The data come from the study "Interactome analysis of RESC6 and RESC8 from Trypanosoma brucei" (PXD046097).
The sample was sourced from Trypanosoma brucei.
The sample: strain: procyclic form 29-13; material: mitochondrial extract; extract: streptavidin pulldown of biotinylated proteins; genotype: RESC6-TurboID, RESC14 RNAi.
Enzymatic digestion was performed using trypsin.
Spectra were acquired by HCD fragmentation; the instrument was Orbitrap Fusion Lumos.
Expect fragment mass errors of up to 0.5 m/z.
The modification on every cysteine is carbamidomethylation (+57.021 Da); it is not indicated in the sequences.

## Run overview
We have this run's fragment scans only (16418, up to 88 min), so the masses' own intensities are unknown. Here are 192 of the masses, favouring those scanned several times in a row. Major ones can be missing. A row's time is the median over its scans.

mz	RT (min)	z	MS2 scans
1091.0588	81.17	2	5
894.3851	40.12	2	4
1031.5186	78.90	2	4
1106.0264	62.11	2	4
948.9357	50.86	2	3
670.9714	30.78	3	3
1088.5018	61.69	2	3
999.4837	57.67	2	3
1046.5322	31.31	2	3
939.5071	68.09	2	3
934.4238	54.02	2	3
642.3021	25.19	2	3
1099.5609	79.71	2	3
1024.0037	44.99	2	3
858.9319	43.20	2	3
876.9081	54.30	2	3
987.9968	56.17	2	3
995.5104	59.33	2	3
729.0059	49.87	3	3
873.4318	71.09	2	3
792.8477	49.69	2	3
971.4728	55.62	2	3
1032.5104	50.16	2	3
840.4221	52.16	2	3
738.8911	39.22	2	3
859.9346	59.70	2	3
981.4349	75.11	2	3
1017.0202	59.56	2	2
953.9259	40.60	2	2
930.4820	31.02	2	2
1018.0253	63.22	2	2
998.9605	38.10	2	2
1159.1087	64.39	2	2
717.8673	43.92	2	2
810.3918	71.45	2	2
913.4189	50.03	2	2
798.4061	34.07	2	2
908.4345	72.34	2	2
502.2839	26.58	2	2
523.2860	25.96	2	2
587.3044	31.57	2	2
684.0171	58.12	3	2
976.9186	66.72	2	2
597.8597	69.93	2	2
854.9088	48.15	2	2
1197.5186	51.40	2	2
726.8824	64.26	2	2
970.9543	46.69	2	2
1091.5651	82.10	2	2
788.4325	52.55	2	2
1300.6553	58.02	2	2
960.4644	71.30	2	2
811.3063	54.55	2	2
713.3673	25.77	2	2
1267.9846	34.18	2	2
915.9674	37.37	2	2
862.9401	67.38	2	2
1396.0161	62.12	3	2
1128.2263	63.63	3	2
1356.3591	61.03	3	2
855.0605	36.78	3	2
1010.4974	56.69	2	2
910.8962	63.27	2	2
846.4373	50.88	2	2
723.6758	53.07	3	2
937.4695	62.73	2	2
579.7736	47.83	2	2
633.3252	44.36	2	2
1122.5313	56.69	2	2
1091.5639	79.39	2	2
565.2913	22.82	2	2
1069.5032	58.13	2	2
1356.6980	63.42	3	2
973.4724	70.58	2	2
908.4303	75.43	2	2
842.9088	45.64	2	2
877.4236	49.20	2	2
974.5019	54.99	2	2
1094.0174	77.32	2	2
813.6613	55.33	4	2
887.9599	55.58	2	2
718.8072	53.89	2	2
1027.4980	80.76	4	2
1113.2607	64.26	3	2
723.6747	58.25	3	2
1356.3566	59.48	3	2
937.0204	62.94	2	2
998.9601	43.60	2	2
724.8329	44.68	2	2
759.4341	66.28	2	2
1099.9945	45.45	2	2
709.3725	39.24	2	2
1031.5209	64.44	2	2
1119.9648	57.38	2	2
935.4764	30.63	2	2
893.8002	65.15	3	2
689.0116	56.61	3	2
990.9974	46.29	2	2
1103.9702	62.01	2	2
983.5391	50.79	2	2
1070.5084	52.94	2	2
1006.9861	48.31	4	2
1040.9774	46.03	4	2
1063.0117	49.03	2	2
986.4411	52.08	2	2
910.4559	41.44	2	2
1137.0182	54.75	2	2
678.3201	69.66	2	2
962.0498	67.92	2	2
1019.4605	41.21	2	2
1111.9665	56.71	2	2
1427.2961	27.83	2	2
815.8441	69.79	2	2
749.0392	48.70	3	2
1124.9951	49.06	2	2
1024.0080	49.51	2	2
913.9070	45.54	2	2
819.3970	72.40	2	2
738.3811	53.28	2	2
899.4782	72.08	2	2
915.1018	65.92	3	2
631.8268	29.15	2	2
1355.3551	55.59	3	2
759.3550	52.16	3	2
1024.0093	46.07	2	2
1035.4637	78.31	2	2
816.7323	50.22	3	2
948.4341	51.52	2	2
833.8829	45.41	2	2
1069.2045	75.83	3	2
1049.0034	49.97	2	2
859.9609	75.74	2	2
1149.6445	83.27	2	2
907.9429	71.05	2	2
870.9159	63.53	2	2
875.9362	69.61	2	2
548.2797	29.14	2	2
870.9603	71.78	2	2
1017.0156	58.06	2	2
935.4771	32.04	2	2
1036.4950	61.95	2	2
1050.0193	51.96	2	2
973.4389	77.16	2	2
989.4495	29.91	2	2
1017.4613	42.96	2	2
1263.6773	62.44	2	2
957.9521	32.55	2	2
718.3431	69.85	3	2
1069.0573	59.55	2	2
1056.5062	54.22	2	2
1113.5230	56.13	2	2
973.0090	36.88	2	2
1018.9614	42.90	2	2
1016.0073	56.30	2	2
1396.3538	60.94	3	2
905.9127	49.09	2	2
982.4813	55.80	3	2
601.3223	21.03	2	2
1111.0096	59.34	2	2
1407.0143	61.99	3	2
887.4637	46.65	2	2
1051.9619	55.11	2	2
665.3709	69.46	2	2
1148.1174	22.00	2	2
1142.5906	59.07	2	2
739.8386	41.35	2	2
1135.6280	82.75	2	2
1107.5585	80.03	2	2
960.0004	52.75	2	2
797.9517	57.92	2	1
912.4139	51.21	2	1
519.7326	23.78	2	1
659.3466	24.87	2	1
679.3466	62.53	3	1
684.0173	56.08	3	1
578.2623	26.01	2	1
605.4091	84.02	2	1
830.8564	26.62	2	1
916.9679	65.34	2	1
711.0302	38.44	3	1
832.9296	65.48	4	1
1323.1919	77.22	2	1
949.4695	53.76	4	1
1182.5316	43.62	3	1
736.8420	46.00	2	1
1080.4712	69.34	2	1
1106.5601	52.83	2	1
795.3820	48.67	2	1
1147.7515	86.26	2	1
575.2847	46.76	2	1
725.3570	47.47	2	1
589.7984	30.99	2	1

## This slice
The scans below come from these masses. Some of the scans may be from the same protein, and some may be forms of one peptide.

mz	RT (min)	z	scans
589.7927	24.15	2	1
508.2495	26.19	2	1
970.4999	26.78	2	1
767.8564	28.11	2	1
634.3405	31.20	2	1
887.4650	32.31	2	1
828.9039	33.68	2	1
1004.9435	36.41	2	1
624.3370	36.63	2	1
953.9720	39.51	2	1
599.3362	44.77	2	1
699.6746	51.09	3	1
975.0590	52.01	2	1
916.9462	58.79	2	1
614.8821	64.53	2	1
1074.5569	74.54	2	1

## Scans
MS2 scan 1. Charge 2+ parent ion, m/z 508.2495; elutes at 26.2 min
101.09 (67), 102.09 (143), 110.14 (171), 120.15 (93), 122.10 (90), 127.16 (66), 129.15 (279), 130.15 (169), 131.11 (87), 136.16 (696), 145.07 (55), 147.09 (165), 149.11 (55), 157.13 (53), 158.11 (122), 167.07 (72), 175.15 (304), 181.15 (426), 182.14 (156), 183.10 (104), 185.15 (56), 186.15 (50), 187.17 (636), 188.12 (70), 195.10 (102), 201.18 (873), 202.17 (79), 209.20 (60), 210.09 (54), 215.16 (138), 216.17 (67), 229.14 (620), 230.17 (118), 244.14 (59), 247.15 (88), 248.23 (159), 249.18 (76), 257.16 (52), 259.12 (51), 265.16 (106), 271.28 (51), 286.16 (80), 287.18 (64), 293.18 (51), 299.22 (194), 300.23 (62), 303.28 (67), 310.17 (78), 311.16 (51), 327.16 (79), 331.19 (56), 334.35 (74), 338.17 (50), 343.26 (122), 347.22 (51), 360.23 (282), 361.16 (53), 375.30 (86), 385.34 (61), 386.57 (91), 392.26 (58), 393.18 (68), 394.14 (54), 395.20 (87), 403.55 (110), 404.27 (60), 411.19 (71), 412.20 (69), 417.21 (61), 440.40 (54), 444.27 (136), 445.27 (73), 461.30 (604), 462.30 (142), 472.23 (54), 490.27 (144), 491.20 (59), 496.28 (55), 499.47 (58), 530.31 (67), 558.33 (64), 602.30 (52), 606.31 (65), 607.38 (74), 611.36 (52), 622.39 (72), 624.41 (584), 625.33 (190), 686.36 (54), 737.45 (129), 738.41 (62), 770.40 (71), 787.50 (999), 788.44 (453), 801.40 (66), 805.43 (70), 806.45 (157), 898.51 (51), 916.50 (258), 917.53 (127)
Fragment matches: {"y(1) +R": 175.15, "y(3) +GA": 303.28, "y(4) +G": 360.23, "y(5) +T": 461.30, "y(6) +Y": 624.41, "y(7) +Y": 787.50, "y(8) +E": 916.50, "b(2) +VE": 229.14, "b(3) +Y": 392.26, "y(1)-H2O": 157.13, "y(1)-NH3": 158.11, "y(3)-NH3": 286.16, "y(4)-NH3": 343.26, "y(5)-NH3": 444.27, "y(6)-H2O": 606.31, "y(8)-H2O": 898.51, "a(2)": 201.18, "Imm-Y": 136.16, "y(4) isotope": 361.16, "y(5) isotope": 462.30, "y(6) isotope": 625.33, "y(7) isotope": 788.44, "y(8) isotope": 917.53}
Plausible peptides: {"VEYYTGGAR": "very high"}
From: oxoglutarate dehydrogenase (succinyl-transferring) (Tb11.01.1740, Q383T1)

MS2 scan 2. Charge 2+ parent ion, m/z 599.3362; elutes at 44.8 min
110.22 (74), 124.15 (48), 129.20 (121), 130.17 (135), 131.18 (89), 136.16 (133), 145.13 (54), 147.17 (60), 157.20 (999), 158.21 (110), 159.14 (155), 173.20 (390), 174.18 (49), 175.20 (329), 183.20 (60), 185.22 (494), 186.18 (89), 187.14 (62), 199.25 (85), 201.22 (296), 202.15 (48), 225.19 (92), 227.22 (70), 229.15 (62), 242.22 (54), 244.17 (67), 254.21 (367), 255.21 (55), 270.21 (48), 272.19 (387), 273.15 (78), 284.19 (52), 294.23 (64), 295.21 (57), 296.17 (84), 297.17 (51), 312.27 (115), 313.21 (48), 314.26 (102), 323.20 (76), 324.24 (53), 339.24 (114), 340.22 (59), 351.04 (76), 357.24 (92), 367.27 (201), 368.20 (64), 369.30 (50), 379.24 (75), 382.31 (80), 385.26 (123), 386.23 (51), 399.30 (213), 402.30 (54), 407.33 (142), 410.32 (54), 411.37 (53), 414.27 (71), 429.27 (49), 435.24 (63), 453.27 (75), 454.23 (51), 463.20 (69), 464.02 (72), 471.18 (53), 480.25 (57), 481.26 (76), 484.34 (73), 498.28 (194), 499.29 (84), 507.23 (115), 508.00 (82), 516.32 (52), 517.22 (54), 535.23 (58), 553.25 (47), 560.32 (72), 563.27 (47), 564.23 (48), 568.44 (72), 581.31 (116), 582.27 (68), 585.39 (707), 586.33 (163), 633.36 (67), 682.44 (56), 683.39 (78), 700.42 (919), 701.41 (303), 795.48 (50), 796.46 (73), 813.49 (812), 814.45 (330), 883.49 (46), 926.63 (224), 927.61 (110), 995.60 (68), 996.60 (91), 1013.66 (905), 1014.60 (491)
Fragment matches: {"y(1) +R": 175.20, "y(2) +H": 312.27, "y(3) +S": 399.30, "y(4) +V": 498.28, "y(5) +S": 585.39, "y(6) +D": 700.42, "y(7) +L": 813.49, "y(7)^2+": 407.33, "y(8) +L": 926.63, "y(9) +S": 1013.66, "b(2) +AI": 185.22, "b(3) +S": 272.19, "b(4) +L": 385.26, "y(2)-H2O": 294.23, "y(3)-NH3": 382.31, "y(5)-NH3": 568.44, "y(7)-H2O": 795.48, "y(7)-NH3": 796.46, "y(9)-NH3": 996.60, "b(3)-H2O": 254.21, "b(4)-H2O": 367.27, "a(3)": 244.17, "a(4)": 357.24, "a(2) or y(1)-H2O": 157.20, "Imm-H": 110.22, "b(4)-H2O isotope": 368.20, "y(4) isotope": 499.29, "y(5) isotope": 586.33, "y(6) isotope": 701.41, "y(7) isotope": 814.45, "y(8) isotope": 927.61, "y(9) isotope": 1014.60}
Plausible peptides: {"AISLLDSVSHR": "very high"}
From: Uncharacterized protein (Tb08.10K10.250, Q57YT8)

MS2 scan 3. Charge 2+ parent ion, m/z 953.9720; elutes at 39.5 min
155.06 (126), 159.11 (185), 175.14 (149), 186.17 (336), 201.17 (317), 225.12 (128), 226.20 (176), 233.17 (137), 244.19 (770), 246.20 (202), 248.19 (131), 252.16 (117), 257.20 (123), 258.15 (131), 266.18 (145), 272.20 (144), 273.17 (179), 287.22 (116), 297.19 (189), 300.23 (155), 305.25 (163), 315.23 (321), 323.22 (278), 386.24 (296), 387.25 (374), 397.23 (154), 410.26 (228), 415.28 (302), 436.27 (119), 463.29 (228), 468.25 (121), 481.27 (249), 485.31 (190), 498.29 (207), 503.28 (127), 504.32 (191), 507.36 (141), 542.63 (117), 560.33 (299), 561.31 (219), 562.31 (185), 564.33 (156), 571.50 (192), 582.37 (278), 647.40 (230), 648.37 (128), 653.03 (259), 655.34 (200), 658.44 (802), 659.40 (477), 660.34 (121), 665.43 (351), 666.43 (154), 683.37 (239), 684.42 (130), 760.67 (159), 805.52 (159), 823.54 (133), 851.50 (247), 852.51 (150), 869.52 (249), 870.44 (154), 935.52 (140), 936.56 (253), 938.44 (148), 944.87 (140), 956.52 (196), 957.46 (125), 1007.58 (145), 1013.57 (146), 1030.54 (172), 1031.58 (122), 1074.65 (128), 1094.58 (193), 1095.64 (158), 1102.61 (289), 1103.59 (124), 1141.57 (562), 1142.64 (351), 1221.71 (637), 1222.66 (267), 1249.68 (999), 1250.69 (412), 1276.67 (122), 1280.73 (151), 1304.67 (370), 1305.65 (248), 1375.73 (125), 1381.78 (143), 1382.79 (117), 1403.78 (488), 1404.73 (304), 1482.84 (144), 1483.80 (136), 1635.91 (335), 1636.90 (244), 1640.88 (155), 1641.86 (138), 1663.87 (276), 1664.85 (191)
Fragment matches: {"y(2) +PK": 244.19, "y(4) +PY": 504.32, "y(6) +PG": 658.44, "y(7) +F": 805.52, "y(14)^2+": 760.67, "b(3) +SQG": 273.17, "b(11)": 1102.61, "b(12) +F": 1249.68, "b(14) +PG": 1403.78, "b(16) +PY": 1663.87, "y(2)-H2O": 226.20, "b(10)-H2O": 1013.57, "b(15)-H2O": 1482.84, "a(11)": 1074.65, "a(14)": 1375.73, "b(11) isotope": 1103.59, "b(12) isotope": 1250.69, "b(14) isotope": 1404.73, "b(16) isotope": 1664.85}
Plausible peptides: {"SQGDRDVATTAFPGPYPK": "very high"}
From: Uncharacterized protein (Tb08.10K10.250, Q57YT8)

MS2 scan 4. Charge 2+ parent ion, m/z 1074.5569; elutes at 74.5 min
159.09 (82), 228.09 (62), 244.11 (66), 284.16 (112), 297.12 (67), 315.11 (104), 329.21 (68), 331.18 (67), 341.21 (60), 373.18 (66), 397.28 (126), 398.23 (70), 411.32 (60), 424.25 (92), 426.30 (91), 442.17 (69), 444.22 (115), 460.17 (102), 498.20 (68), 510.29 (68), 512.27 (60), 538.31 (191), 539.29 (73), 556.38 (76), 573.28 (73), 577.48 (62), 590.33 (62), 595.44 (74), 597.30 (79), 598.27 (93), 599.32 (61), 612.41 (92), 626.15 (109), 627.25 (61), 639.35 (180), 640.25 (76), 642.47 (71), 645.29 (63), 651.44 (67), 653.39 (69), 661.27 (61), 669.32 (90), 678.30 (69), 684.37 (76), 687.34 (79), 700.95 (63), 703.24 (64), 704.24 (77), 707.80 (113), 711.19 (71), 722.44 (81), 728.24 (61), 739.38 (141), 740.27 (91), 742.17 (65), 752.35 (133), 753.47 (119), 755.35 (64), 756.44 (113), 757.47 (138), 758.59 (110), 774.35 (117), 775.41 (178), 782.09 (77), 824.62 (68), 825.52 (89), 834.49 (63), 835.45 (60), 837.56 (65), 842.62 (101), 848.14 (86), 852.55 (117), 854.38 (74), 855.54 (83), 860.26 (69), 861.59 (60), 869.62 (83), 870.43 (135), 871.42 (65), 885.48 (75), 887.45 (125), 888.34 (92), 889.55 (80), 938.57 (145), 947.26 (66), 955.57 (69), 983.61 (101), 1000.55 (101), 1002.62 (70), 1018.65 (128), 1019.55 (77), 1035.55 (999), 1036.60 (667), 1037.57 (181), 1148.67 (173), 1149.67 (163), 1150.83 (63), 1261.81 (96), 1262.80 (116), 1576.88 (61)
Fragment matches: {"y(3) +YNK": 424.25, "y(4) +N": 538.31, "y(5) +T": 639.35, "y(6) +L": 752.35, "y(7) +W": 938.57, "y(8) +P": 1035.55, "y(9) +I": 1148.67, "y(10) +L": 1261.81, "b(3) +LSN": 315.11, "b(4) +E": 444.22, "b(5) +Q[Deamidated]": 573.28, "b(7) +SN": 774.35, "b(8) +L": 887.45, "b(9) +L": 1000.55, "y(2)-NH3": 244.11, "b(3)-H2O": 297.12, "b(4)-H2O": 426.30, "b(5)-NH3": 556.38, "b(7)-H2O": 756.44, "b(7)-NH3": 757.47, "b(8)-NH3": 870.43, "Imm-W": 159.09, "y(4) isotope": 539.29, "y(5) isotope": 640.25, "b(8)-NH3 isotope": 871.42, "y(8) isotope": 1036.60}
Plausible peptides: {"LSNEQ[Deamidated]SNLLIPWLTNYNK": "moderate", "LSNEQSN[Deamidated]LLIPWLTNYNK": "very low"}
The site of the modification is ambiguous.
From: Uncharacterized protein (Tb06.26G9.580, Q587C2)

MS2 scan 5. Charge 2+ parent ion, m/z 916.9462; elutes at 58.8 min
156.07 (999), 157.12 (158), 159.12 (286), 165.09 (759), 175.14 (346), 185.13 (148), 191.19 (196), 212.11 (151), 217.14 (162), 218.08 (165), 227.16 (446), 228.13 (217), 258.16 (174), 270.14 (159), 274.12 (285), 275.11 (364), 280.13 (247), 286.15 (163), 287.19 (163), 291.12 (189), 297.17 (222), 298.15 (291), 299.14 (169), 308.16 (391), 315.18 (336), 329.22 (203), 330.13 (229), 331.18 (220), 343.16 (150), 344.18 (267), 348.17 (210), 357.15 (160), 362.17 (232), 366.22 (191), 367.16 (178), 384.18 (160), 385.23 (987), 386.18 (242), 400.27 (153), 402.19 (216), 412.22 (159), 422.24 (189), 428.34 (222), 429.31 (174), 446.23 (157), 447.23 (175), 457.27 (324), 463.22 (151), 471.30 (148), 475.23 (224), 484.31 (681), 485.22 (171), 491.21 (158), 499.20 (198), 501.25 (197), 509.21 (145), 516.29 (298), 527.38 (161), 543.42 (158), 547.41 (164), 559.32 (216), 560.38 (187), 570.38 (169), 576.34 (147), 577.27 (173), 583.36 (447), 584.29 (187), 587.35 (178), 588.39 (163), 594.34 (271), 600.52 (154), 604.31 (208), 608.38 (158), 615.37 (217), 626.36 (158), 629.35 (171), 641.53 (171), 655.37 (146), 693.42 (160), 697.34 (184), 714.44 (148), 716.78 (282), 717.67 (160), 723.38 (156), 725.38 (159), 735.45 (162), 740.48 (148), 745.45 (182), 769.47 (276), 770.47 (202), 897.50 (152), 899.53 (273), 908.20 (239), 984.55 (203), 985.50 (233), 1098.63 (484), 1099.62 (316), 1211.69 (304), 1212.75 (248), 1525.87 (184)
Fragment matches: no assignments
Plausible peptides: not identified

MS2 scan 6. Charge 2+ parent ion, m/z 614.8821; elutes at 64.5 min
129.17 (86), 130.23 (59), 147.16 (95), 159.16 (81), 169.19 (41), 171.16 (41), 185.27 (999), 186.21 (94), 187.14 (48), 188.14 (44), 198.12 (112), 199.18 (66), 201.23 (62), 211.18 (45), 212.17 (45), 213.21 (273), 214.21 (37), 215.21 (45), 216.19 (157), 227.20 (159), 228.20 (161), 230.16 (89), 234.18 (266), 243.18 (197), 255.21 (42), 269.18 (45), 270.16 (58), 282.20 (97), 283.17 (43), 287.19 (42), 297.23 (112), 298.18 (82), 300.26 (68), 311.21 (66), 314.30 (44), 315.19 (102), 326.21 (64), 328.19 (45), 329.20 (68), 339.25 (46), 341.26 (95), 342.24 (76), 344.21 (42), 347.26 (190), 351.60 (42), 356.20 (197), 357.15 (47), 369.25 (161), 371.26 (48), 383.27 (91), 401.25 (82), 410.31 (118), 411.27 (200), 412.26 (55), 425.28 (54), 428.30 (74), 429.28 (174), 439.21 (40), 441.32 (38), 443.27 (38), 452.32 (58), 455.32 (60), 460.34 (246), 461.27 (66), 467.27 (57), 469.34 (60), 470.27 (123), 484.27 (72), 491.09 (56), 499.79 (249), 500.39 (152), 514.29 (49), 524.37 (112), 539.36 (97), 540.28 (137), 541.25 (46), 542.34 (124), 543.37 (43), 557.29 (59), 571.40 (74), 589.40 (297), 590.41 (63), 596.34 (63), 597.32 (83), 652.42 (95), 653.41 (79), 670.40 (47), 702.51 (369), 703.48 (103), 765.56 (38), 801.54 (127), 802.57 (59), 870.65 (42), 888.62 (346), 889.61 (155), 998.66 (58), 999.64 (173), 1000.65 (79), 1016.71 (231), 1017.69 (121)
Fragment matches: {"y(1) +K": 147.16, "y(2) +S": 234.18, "y(3) +L": 347.26, "y(4) +L": 460.34, "y(5) +E": 589.40, "y(6) +I": 702.51, "y(7) +V": 801.54, "y(7)^2+": 401.25, "y(8) +S": 888.62, "y(9) +Q": 1016.71, "b(2) +LV": 213.21, "b(3) +Q": 341.26, "b(4) +S": 428.30, "y(1)-H2O": 129.17, "y(2)-H2O": 216.19, "y(5)-H2O": 571.40, "y(8)-H2O": 870.65, "y(9)-H2O": 998.66, "y(9)-NH3": 999.64, "b(4)-H2O": 410.31, "b(4)-NH3": 411.27, "a(2)": 185.27, "b(4)-NH3 isotope": 412.26, "y(4) isotope": 461.27, "y(5) isotope": 590.41, "y(6) isotope": 703.48, "y(7) isotope": 802.57, "y(8) isotope": 889.61, "y(9)-NH3 isotope": 1000.65, "y(9) isotope": 1017.69}
Plausible peptides: {"LVQSVIELLSK": "very high"}
From: Uncharacterized protein (Tb08.10K10.250, Q57YT8)

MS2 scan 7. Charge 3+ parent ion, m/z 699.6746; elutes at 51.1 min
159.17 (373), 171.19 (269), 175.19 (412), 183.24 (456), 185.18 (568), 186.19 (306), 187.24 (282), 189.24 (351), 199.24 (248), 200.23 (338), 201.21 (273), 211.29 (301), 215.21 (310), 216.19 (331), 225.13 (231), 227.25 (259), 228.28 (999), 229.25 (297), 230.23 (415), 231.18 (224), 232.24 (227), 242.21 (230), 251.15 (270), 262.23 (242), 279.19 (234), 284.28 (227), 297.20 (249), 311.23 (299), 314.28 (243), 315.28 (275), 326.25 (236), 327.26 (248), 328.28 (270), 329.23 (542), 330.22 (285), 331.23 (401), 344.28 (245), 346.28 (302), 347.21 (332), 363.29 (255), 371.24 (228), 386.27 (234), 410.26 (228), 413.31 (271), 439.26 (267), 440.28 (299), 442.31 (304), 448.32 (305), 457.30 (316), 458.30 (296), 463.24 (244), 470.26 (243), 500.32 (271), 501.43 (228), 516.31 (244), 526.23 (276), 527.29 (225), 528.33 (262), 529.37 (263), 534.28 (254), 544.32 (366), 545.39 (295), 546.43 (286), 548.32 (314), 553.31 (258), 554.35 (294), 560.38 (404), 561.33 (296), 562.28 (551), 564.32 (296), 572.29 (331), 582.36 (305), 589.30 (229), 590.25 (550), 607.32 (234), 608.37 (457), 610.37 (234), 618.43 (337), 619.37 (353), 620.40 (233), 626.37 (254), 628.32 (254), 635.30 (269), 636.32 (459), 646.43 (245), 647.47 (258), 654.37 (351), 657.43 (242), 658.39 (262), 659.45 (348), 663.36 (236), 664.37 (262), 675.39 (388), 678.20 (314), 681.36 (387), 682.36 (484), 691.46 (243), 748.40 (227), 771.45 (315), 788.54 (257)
Fragment matches: no assignments
Plausible peptides: no reliable match

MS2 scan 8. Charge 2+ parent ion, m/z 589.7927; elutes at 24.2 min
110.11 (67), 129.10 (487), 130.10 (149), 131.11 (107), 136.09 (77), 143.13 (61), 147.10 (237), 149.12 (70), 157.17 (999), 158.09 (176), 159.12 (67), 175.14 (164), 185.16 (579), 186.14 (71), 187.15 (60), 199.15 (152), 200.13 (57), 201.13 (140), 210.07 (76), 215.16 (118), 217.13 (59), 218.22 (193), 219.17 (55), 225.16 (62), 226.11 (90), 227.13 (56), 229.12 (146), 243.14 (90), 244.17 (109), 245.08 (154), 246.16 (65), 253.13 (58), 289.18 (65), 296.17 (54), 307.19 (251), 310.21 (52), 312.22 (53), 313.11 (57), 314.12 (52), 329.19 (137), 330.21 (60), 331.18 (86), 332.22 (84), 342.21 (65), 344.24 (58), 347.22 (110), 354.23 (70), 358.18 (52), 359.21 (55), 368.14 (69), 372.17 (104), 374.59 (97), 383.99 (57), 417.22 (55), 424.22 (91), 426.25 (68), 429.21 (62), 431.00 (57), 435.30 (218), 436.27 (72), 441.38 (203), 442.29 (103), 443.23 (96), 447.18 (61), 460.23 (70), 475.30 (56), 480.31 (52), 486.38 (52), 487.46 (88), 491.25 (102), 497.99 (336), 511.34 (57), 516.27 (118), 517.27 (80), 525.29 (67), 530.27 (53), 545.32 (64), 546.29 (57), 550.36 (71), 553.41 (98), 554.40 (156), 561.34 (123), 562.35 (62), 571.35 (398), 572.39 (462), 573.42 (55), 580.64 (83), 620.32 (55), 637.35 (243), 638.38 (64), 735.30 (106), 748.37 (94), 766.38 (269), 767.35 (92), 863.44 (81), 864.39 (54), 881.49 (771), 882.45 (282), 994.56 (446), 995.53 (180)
Fragment matches: {"y(1) +K": 147.10, "y(2) +C": 307.19, "y(3) +K": 435.30, "y(4) +D": 550.36, "y(5) +S": 637.35, "y(6) +E": 766.38, "y(7) +D": 881.49, "y(7)^2+": 441.38, "y(8) +I": 994.56, "y(8)^2+": 497.99, "y(9)^2+ +L": 554.40, "b(2) +AL": 185.16, "y(1)-H2O": 129.10, "y(2)-H2O": 289.18, "y(3)-H2O": 417.22, "y(5)-NH3": 620.32, "y(6)-H2O": 748.37, "y(7)-H2O": 863.44, "a(2)": 157.17, "y(3) isotope": 436.27, "y(5) isotope": 638.38, "y(6) isotope": 767.35, "y(7) isotope": 882.45, "y(8) isotope": 995.53}
Plausible peptides: {"ALIDESDKCK": "very high"}
From: Uncharacterized protein (Tb08.10K10.250, Q57YT8)

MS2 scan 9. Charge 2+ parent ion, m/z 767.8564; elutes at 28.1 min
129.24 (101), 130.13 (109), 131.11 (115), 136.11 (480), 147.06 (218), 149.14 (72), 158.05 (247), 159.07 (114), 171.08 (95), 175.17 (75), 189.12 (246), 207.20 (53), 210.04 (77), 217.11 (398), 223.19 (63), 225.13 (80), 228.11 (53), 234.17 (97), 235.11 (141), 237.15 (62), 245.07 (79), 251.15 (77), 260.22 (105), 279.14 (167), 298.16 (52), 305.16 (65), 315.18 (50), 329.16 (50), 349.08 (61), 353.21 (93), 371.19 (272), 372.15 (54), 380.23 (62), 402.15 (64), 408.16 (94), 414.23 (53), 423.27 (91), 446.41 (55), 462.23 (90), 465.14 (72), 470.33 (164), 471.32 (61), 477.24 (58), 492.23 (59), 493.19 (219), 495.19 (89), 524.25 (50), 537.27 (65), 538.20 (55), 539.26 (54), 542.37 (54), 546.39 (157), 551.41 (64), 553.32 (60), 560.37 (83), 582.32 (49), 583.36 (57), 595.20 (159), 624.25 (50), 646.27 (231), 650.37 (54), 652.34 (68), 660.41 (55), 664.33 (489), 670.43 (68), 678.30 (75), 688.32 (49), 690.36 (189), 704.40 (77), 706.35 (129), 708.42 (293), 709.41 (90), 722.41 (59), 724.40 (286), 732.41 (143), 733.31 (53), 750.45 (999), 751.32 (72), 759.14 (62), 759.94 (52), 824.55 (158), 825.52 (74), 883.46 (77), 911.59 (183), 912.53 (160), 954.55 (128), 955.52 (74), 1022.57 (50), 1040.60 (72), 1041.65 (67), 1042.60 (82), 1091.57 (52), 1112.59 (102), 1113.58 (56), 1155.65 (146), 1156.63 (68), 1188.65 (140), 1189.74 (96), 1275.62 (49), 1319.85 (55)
Fragment matches: {"y(1) +K": 147.06, "y(2) +S": 234.17, "y(3) +H": 371.19, "y(4) +V": 470.33, "y(5) +I": 583.36, "y(6) +S": 670.43, "y(8) +GP": 824.55, "y(9) +S": 911.59, "y(10) +E": 1040.60, "y(11) +D": 1155.65, "y(13)^2+ +EY": 724.40, "b(2) +SE": 217.11, "b(3) +Y": 380.23, "b(4) +D": 495.19, "b(5) +E": 624.25, "y(1)-H2O": 129.24, "y(1)-NH3": 130.13, "y(3)-H2O": 353.21, "y(6)-H2O": 652.34, "y(10)-H2O": 1022.57, "b(4)-H2O": 477.24, "a(2)": 189.12, "y(7)-NH3 or b(7)-H2O": 750.45, "Imm-Y": 136.11, "y(3) isotope": 372.15, "y(4) isotope": 471.32, "y(8) isotope": 825.52, "y(11) isotope": 1156.63}
Plausible peptides: {"SEYDESGPSIVHSK": "very high"}
From: Actin B (P12433)

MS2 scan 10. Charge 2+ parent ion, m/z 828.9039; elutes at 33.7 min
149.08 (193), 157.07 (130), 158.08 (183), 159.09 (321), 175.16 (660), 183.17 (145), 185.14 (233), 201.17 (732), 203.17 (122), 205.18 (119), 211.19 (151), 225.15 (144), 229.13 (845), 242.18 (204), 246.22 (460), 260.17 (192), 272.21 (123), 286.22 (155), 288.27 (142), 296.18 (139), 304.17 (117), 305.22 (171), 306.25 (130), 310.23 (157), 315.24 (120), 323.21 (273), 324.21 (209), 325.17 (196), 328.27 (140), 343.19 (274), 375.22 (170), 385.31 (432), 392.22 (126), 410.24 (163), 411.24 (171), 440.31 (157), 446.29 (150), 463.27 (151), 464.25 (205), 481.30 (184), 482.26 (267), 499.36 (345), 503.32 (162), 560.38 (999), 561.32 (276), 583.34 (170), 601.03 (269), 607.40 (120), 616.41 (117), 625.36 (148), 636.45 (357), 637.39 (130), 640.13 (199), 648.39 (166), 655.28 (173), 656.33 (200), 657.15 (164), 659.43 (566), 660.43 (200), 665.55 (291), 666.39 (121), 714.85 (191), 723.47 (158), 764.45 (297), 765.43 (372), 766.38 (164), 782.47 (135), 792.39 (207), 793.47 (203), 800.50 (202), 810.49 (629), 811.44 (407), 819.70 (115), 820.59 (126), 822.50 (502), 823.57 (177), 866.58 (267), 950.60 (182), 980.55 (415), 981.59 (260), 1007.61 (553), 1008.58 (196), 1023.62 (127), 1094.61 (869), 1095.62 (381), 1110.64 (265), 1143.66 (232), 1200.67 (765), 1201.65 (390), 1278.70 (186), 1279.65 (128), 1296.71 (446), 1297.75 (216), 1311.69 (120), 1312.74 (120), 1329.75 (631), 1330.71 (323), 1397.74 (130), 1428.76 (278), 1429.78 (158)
Fragment matches: {"y(1) +R": 175.16, "y(2) +L": 288.27, "y(3) +P": 385.31, "y(4) +N": 499.36, "y(5) +H": 636.45, "y(6) +E": 765.43, "y(7) +T": 866.58, "y(8) +N": 980.55, "y(9) +Y": 1143.66, "y(10) +G": 1200.67, "y(10)^2+": 601.03, "y(11) +E": 1329.75, "y(11)^2+": 665.55, "y(12) +V": 1428.76, "y(13)^2+ +V": 764.45, "b(2) +EV": 229.13, "b(3) +V": 328.27, "y(4)-H2O": 481.30, "y(11)-H2O": 1311.69, "b(2)-H2O": 211.19, "b(3)-H2O": 310.23, "b(6)-H2O": 659.43, "a(2)": 201.17, "y(5) isotope": 637.39, "b(6)-H2O isotope": 660.43, "y(6) isotope": 766.38, "y(8) isotope": 981.59, "y(10) isotope": 1201.65, "y(11) isotope": 1330.71, "y(12) isotope": 1429.78}
Plausible peptides: {"EVVEGYNTEHNPLR": "very high"}
From: oxoglutarate dehydrogenase (succinyl-transferring) (Tb11.01.1740, Q383T1)

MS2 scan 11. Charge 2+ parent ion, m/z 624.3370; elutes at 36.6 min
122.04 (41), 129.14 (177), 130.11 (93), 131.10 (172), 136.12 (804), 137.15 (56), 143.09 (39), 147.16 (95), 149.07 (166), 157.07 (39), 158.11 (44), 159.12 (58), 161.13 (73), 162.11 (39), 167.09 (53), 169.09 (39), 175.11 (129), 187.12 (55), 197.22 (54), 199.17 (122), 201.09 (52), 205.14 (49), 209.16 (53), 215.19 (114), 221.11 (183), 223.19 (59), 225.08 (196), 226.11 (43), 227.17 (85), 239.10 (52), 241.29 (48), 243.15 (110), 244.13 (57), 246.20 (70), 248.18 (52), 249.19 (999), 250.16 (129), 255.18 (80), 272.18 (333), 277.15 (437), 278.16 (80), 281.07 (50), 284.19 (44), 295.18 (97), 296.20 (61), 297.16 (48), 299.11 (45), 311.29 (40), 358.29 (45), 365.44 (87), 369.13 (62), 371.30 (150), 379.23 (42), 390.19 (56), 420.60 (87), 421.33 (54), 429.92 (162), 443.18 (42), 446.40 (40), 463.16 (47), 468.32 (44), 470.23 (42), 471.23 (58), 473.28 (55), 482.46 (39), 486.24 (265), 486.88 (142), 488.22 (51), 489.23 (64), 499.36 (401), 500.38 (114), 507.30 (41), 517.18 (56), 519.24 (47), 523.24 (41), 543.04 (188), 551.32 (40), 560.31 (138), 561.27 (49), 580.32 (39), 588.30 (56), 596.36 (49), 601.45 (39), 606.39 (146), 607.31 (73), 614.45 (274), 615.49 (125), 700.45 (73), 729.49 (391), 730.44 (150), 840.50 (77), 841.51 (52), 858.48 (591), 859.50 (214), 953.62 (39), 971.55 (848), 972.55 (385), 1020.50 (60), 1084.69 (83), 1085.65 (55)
Fragment matches: {"y(1) +R": 175.11, "y(2) +P": 272.18, "y(3) +V": 371.30, "y(4) +K": 499.36, "y(5) +D": 614.45, "y(6) +D": 729.49, "y(6)^2+": 365.44, "y(7) +E": 858.48, "y(7)^2+": 429.92, "y(8) +L": 971.55, "y(8)^2+": 486.24, "y(9) +L": 1084.69, "y(9)^2+": 543.04, "b(2) +YL": 277.15, "b(3) +L": 390.19, "b(4) +E": 519.24, "y(1)-NH3": 158.11, "y(2)-NH3": 255.18, "y(5)-H2O": 596.36, "y(7)-H2O": 840.50, "y(8)-H2O": 953.62, "a(2)": 249.19, "a(5)": 606.39, "y(4) isotope": 500.38, "y(6) isotope": 730.44, "y(7) isotope": 859.50, "y(8) isotope": 972.55, "y(9) isotope": 1085.65}
Plausible peptides: {"YLLEDDKVPR": "very high"}
From: Uncharacterized protein (Tb08.10K10.250, Q57YT8)

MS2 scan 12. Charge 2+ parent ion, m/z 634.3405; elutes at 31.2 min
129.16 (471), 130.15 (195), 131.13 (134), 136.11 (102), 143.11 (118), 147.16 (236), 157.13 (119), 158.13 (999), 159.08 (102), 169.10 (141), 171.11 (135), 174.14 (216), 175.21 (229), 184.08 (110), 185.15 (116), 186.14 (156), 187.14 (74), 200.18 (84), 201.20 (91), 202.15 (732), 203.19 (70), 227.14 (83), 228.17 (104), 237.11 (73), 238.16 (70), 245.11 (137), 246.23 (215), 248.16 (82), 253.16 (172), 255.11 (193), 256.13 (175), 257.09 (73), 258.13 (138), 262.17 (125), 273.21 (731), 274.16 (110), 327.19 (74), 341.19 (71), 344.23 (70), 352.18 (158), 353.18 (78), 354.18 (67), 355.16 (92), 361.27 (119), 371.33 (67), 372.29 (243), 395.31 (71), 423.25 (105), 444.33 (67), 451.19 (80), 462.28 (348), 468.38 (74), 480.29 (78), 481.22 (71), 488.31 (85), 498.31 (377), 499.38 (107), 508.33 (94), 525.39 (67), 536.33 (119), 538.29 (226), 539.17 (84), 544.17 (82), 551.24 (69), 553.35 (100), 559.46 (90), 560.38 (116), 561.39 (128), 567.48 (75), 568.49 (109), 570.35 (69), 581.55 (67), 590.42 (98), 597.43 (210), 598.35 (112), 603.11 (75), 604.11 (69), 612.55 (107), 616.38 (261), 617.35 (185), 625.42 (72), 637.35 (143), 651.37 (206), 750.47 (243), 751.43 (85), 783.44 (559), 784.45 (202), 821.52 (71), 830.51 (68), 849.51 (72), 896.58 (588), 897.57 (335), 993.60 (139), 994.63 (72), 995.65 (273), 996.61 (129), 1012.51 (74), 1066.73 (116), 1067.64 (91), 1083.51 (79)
Fragment matches: {"y(1) +K": 147.16, "y(2) +V": 246.23, "y(3) +D": 361.27, "y(4) +H": 498.31, "y(5) +V": 597.43, "y(7) +GE": 783.44, "y(8) +L": 896.58, "y(9) +V": 995.65, "y(10) +A": 1066.73, "b(2) +NS": 202.15, "b(3) +A": 273.21, "b(4) +V": 372.29, "y(1)-H2O": 129.16, "y(4)-H2O": 480.29, "b(2)-H2O": 184.08, "b(2)-NH3": 185.15, "b(3)-H2O": 255.11, "b(4)-NH3": 355.16, "b(5)-NH3": 468.38, "b(6)-NH3": 525.39, "a(2)": 174.14, "a(3)": 245.11, "precursor-H2O^2+": 625.42, "y(4) isotope": 499.38, "y(7) isotope": 784.45, "y(8) isotope": 897.57, "y(9) isotope": 996.61, "y(10) isotope": 1067.64}
Plausible peptides: {"NSAVLGEVHDVK": "very high"}
From: Uncharacterized protein (Tb08.10K10.250, Q57YT8)

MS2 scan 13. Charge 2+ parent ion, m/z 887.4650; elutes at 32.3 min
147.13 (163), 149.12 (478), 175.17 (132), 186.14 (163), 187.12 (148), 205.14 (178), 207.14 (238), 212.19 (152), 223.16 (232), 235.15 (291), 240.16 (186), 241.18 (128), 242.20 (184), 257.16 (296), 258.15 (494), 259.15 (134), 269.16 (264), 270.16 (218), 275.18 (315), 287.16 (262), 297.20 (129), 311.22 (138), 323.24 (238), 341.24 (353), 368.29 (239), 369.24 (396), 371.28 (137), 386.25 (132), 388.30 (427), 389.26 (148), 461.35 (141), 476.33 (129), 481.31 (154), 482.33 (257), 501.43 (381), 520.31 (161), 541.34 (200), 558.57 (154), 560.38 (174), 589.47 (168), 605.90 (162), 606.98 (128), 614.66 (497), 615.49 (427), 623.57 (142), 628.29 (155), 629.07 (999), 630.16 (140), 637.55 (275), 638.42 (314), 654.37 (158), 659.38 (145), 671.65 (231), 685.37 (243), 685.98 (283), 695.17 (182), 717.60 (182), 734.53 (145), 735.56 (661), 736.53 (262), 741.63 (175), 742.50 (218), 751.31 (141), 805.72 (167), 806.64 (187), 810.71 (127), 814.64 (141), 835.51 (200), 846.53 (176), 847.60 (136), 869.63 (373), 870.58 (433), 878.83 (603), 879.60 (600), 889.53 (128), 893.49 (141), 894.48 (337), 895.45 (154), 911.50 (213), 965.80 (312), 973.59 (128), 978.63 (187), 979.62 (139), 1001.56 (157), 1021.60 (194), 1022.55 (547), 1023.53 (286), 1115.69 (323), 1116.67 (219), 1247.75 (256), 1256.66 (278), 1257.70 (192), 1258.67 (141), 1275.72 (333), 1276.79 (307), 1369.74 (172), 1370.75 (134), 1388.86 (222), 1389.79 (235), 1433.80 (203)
Fragment matches: {"y(1) +K": 147.13, "y(2) +Q": 275.18, "y(3) +L": 388.30, "y(4) +L": 501.43, "y(6) +PH": 735.56, "y(8) +DQ": 978.63, "y(9) +H": 1115.69, "y(9)^2+": 558.57, "y(10) +C": 1275.72, "y(11) +L": 1388.86, "y(11)^2+": 695.17, "b(2) +QG": 186.14, "b(3) +T": 287.16, "b(4) +V": 386.25, "b(6) +LC": 659.38, "b(8) +HD": 911.50, "y(3)-NH3": 371.28, "y(6)-H2O": 717.60, "y(7)-NH3": 846.53, "b(3)-H2O": 269.16, "b(4)-H2O": 368.29, "b(4)-NH3": 369.24, "b(5)-H2O": 481.31, "b(5)-NH3": 482.33, "b(8)-H2O": 893.49, "b(8)-NH3": 894.48, "b(9)-H2O": 1021.60, "b(9)-NH3": 1022.55, "b(11)-NH3": 1256.66, "b(12)-NH3": 1369.74, "y(5) or y(10)^2+": 638.42, "b(14)^2+ or y(14)-H2O^2+": 814.64, "precursor-H2O^2+": 878.83, "y(3) isotope": 389.26, "y(6) isotope": 736.53, "b(8)-NH3 isotope": 895.45, "y(8) isotope": 979.62, "b(9)-NH3 isotope": 1023.53, "y(9) isotope": 1116.67, "y(10) isotope": 1276.79, "y(11) isotope": 1389.79}
Plausible peptides: {"QGTVLCHDQPHLLQK": "very high"}
From: Uncharacterized protein (Tb08.10K10.250, Q57YT8)

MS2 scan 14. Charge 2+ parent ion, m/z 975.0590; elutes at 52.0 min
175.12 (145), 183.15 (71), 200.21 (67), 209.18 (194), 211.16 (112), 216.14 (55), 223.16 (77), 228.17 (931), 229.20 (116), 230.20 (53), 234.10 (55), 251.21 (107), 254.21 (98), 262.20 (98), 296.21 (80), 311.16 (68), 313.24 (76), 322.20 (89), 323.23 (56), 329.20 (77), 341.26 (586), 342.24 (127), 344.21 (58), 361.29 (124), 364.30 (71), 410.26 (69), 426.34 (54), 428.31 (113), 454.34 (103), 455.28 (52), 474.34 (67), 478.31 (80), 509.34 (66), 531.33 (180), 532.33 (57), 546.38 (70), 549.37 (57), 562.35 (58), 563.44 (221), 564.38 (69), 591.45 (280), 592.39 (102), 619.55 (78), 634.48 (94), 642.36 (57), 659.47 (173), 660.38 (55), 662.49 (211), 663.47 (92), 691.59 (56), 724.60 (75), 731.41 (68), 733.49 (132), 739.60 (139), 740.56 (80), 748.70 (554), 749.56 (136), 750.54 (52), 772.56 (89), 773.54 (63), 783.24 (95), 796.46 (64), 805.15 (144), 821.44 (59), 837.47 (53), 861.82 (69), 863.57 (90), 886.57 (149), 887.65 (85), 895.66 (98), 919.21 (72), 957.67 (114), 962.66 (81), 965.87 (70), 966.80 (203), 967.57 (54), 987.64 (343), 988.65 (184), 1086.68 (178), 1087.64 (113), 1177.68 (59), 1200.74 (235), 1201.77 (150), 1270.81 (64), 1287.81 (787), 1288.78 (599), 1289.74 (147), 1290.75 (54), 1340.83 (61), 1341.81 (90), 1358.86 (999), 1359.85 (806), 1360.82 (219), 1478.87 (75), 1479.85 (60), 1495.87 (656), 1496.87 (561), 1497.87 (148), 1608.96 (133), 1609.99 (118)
Fragment matches: {"y(1) +R": 175.12, "y(2) +S": 262.20, "y(3) +V": 361.29, "y(4) +I": 474.34, "y(5) +G": 531.33, "y(6) +Q": 659.47, "y(7) +I": 772.56, "y(8) +N": 886.57, "y(9) +T": 987.64, "y(10) +V": 1086.68, "y(11) +N": 1200.74, "y(12) +S": 1287.81, "y(13) +A": 1358.86, "y(14) +H": 1495.87, "y(14)^2+": 748.70, "y(15) +L": 1608.96, "y(15)^2+": 805.15, "b(2) +LN": 228.17, "b(3) +I": 341.26, "b(4) +L": 454.34, "b(5) +H": 591.45, "b(6) +A": 662.49, "b(8) +SN": 863.57, "b(9) +V": 962.66, "b(11) +TN": 1177.68, "b(12) +I": 1290.75, "y(3)-NH3": 344.21, "y(6)-NH3": 642.36, "y(12)-NH3": 1270.81, "y(13)-H2O": 1340.83, "y(13)-NH3": 1341.81, "y(14)-NH3": 1478.87, "y(14)-H2O^2+": 739.60, "b(2)-NH3": 211.16, "b(7)-H2O": 731.41, "a(2)": 200.21, "a(3)": 313.24, "a(4)": 426.34, "a(5)": 563.44, "a(6)": 634.48, "y(5) isotope": 532.33, "b(5) isotope": 592.39, "y(6) isotope": 660.38, "b(6) isotope": 663.47, "y(8) isotope": 887.65, "y(9) isotope": 988.65, "y(10) isotope": 1087.64, "y(11) isotope": 1201.77, "y(12) isotope": 1288.78, "y(13) isotope": 1359.85, "y(14)-NH3 isotope": 1479.85, "y(14) isotope": 1496.87, "y(15) isotope": 1609.99}
Plausible peptides: {"LNILHASNVTNIQGIVSR": "very high"}
From: Uncharacterized protein (Tb08.10K10.250, Q57YT8)

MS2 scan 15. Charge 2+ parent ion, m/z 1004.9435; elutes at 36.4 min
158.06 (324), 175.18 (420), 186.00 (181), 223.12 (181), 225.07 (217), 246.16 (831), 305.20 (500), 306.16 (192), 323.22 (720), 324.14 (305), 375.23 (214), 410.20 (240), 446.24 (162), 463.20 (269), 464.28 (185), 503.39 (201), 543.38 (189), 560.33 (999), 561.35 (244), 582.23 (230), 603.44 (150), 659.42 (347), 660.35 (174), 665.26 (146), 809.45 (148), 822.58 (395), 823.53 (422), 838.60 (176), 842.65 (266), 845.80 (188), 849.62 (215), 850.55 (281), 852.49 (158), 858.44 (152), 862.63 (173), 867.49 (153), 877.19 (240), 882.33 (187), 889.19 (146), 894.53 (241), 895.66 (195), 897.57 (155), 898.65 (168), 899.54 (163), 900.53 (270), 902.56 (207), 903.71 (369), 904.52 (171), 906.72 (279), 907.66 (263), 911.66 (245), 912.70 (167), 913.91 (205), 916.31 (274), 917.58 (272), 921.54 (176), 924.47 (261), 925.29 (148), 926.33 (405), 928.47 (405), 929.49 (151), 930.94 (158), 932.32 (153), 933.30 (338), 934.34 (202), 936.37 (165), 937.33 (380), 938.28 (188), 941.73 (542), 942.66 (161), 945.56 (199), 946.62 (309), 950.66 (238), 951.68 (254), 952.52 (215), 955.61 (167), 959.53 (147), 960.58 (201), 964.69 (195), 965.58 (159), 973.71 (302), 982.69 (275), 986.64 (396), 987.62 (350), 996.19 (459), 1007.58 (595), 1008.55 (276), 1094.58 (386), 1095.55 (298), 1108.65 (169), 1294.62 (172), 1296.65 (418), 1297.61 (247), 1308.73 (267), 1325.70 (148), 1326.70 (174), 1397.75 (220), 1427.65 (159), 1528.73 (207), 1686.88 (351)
Fragment matches: no assignments
Plausible peptides: none found

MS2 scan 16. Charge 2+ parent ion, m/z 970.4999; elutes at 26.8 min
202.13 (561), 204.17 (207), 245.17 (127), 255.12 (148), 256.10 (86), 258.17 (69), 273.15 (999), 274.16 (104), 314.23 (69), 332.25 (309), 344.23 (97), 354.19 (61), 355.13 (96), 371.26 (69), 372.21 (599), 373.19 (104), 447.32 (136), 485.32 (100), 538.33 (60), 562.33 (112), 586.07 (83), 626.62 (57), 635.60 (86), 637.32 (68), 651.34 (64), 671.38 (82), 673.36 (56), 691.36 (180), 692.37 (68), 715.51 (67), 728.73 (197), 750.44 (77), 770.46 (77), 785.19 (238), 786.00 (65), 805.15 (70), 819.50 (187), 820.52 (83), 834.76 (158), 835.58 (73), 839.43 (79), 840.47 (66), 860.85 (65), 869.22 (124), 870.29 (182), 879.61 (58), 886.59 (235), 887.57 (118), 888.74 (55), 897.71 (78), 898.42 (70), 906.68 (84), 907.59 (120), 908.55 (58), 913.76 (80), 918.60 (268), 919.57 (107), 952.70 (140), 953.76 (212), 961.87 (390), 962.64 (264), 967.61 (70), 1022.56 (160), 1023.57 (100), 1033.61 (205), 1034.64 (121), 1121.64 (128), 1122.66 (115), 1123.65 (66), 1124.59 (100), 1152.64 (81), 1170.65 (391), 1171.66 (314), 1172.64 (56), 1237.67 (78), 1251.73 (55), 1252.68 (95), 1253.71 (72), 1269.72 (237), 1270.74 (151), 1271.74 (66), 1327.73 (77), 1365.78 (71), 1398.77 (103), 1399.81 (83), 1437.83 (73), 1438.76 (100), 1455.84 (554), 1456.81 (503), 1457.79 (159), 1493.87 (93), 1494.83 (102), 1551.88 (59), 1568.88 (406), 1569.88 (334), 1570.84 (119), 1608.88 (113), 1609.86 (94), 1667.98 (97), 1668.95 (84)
Relative to scan 12, the neutral mass is about 672.32 Da heavier. The peaks in common include scan 12's b(2), b(3) and b(4). Shifted by that mass: that scan's y(1) to 819.50 (y(7) here), y(2) to 918.60 (y(8) here), y(3) to 1033.61 (y(9) here), y(4) to 1170.65 (y(10) here), y(5) to 1269.72 (y(11) here).
Fragment matches: {"y(2) +GK": 204.17, "y(3) +K": 332.25, "y(4) +D": 447.32, "y(5) +D": 562.33, "y(6) +E": 691.36, "y(7) +K": 819.50, "y(8) +V": 918.60, "y(9) +D": 1033.61, "y(10) +H": 1170.65, "y(10)^2+": 586.07, "y(11) +V": 1269.72, "y(11)^2+": 635.60, "y(12) +E": 1398.77, "y(13) +G": 1455.84, "y(14) +L": 1568.88, "y(14)^2+": 785.19, "y(15) +V": 1667.98, "y(15)^2+": 834.76, "y(16)^2+ +A": 870.29, "y(17)^2+ +S": 913.76, "b(2) +NS": 202.13, "b(3) +A": 273.15, "b(4) +V": 372.21, "b(5) +L": 485.32, "b(7) +GE": 671.38, "b(8) +V": 770.46, "b(9) +H": 907.59, "b(10) +D": 1022.56, "b(11) +V": 1121.64, "b(14) +KED": 1493.87, "b(15) +D": 1608.88, "y(3)-H2O": 314.23, "y(6)-H2O": 673.36, "y(10)-H2O": 1152.64, "y(11)-H2O": 1251.73, "y(11)-NH3": 1252.68, "y(13)-H2O": 1437.83, "y(13)-NH3": 1438.76, "y(14)-NH3": 1551.88, "b(3)-H2O": 255.12, "b(4)-H2O": 354.19, "b(4)-NH3": 355.13, "a(3)": 245.17, "a(4)": 344.23, "a(9)": 879.61, "precursor-H2O^2+": 961.87, "b(4) isotope": 373.19, "y(6) isotope": 692.37, "y(7) isotope": 820.52, "b(9) isotope": 908.55, "y(8) isotope": 919.57, "b(10) isotope": 1023.57, "y(9) isotope": 1034.64, "b(11) isotope": 1122.66, "y(10) isotope": 1171.66, "y(11)-NH3 isotope": 1253.71, "y(11) isotope": 1270.74, "y(12) isotope": 1399.81, "y(13) isotope": 1456.81, "b(14) isotope": 1494.83, "y(14) isotope": 1569.88, "b(15) isotope": 1609.86, "y(15) isotope": 1668.95}
Plausible peptides: {"NSAVLGEVHDVKEDDKGK": "very high"}
From: Uncharacterized protein (Tb08.10K10.250, Q57YT8)

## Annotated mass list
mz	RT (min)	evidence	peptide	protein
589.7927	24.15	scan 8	ALIDESDKCK	Tb08.10K10.250
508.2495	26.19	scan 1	VEYYTGGAR	oxoglutarate dehydrogenase (succinyl-transferring) (Q383T1)
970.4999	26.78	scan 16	NSAVLGEVHDVKEDDKGK	Tb08.10K10.250
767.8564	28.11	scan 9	SEYDESGPSIVHSK	Actin B (P12433)
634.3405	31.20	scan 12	NSAVLGEVHDVK	Tb08.10K10.250
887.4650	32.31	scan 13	QGTVLCHDQPHLLQK	Tb08.10K10.250
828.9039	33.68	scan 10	EVVEGYNTEHNPLR	oxoglutarate dehydrogenase (succinyl-transferring) (Q383T1)
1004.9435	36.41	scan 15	unknown	-
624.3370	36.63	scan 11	YLLEDDKVPR	Tb08.10K10.250
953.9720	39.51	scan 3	SQGDRDVATTAFPGPYPK	Tb08.10K10.250
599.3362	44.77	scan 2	AISLLDSVSHR	Tb08.10K10.250
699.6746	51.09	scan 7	unknown	-
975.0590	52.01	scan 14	LNILHASNVTNIQGIVSR	Tb08.10K10.250
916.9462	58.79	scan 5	unknown	-
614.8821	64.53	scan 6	LVQSVIELLSK	Tb08.10K10.250
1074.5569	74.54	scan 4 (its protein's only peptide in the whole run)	LSNEQ[Deamidated]SNLLIPWLTNYNK (site uncertain)	Tb06.26G9.580 (rests on one peptide)

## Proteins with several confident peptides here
- Scans 1 and 10: 2 peptides of oxoglutarate dehydrogenase (succinyl-transferring) (Tb11.01.1740, Q383T1). These scans cover residues 229-242 and 963-971 of its 1005 residues.
- Scans 2, 3, 6, 8, 11, 12, 13, 14 and 16: 9 peptides of Uncharacterized protein (Tb08.10K10.250, Q57YT8). These scans cover residues 17-34, 183-200, 424-441, 503-512, 585-595, 708-722, 743-752 and 808-818 of its 1007 residues.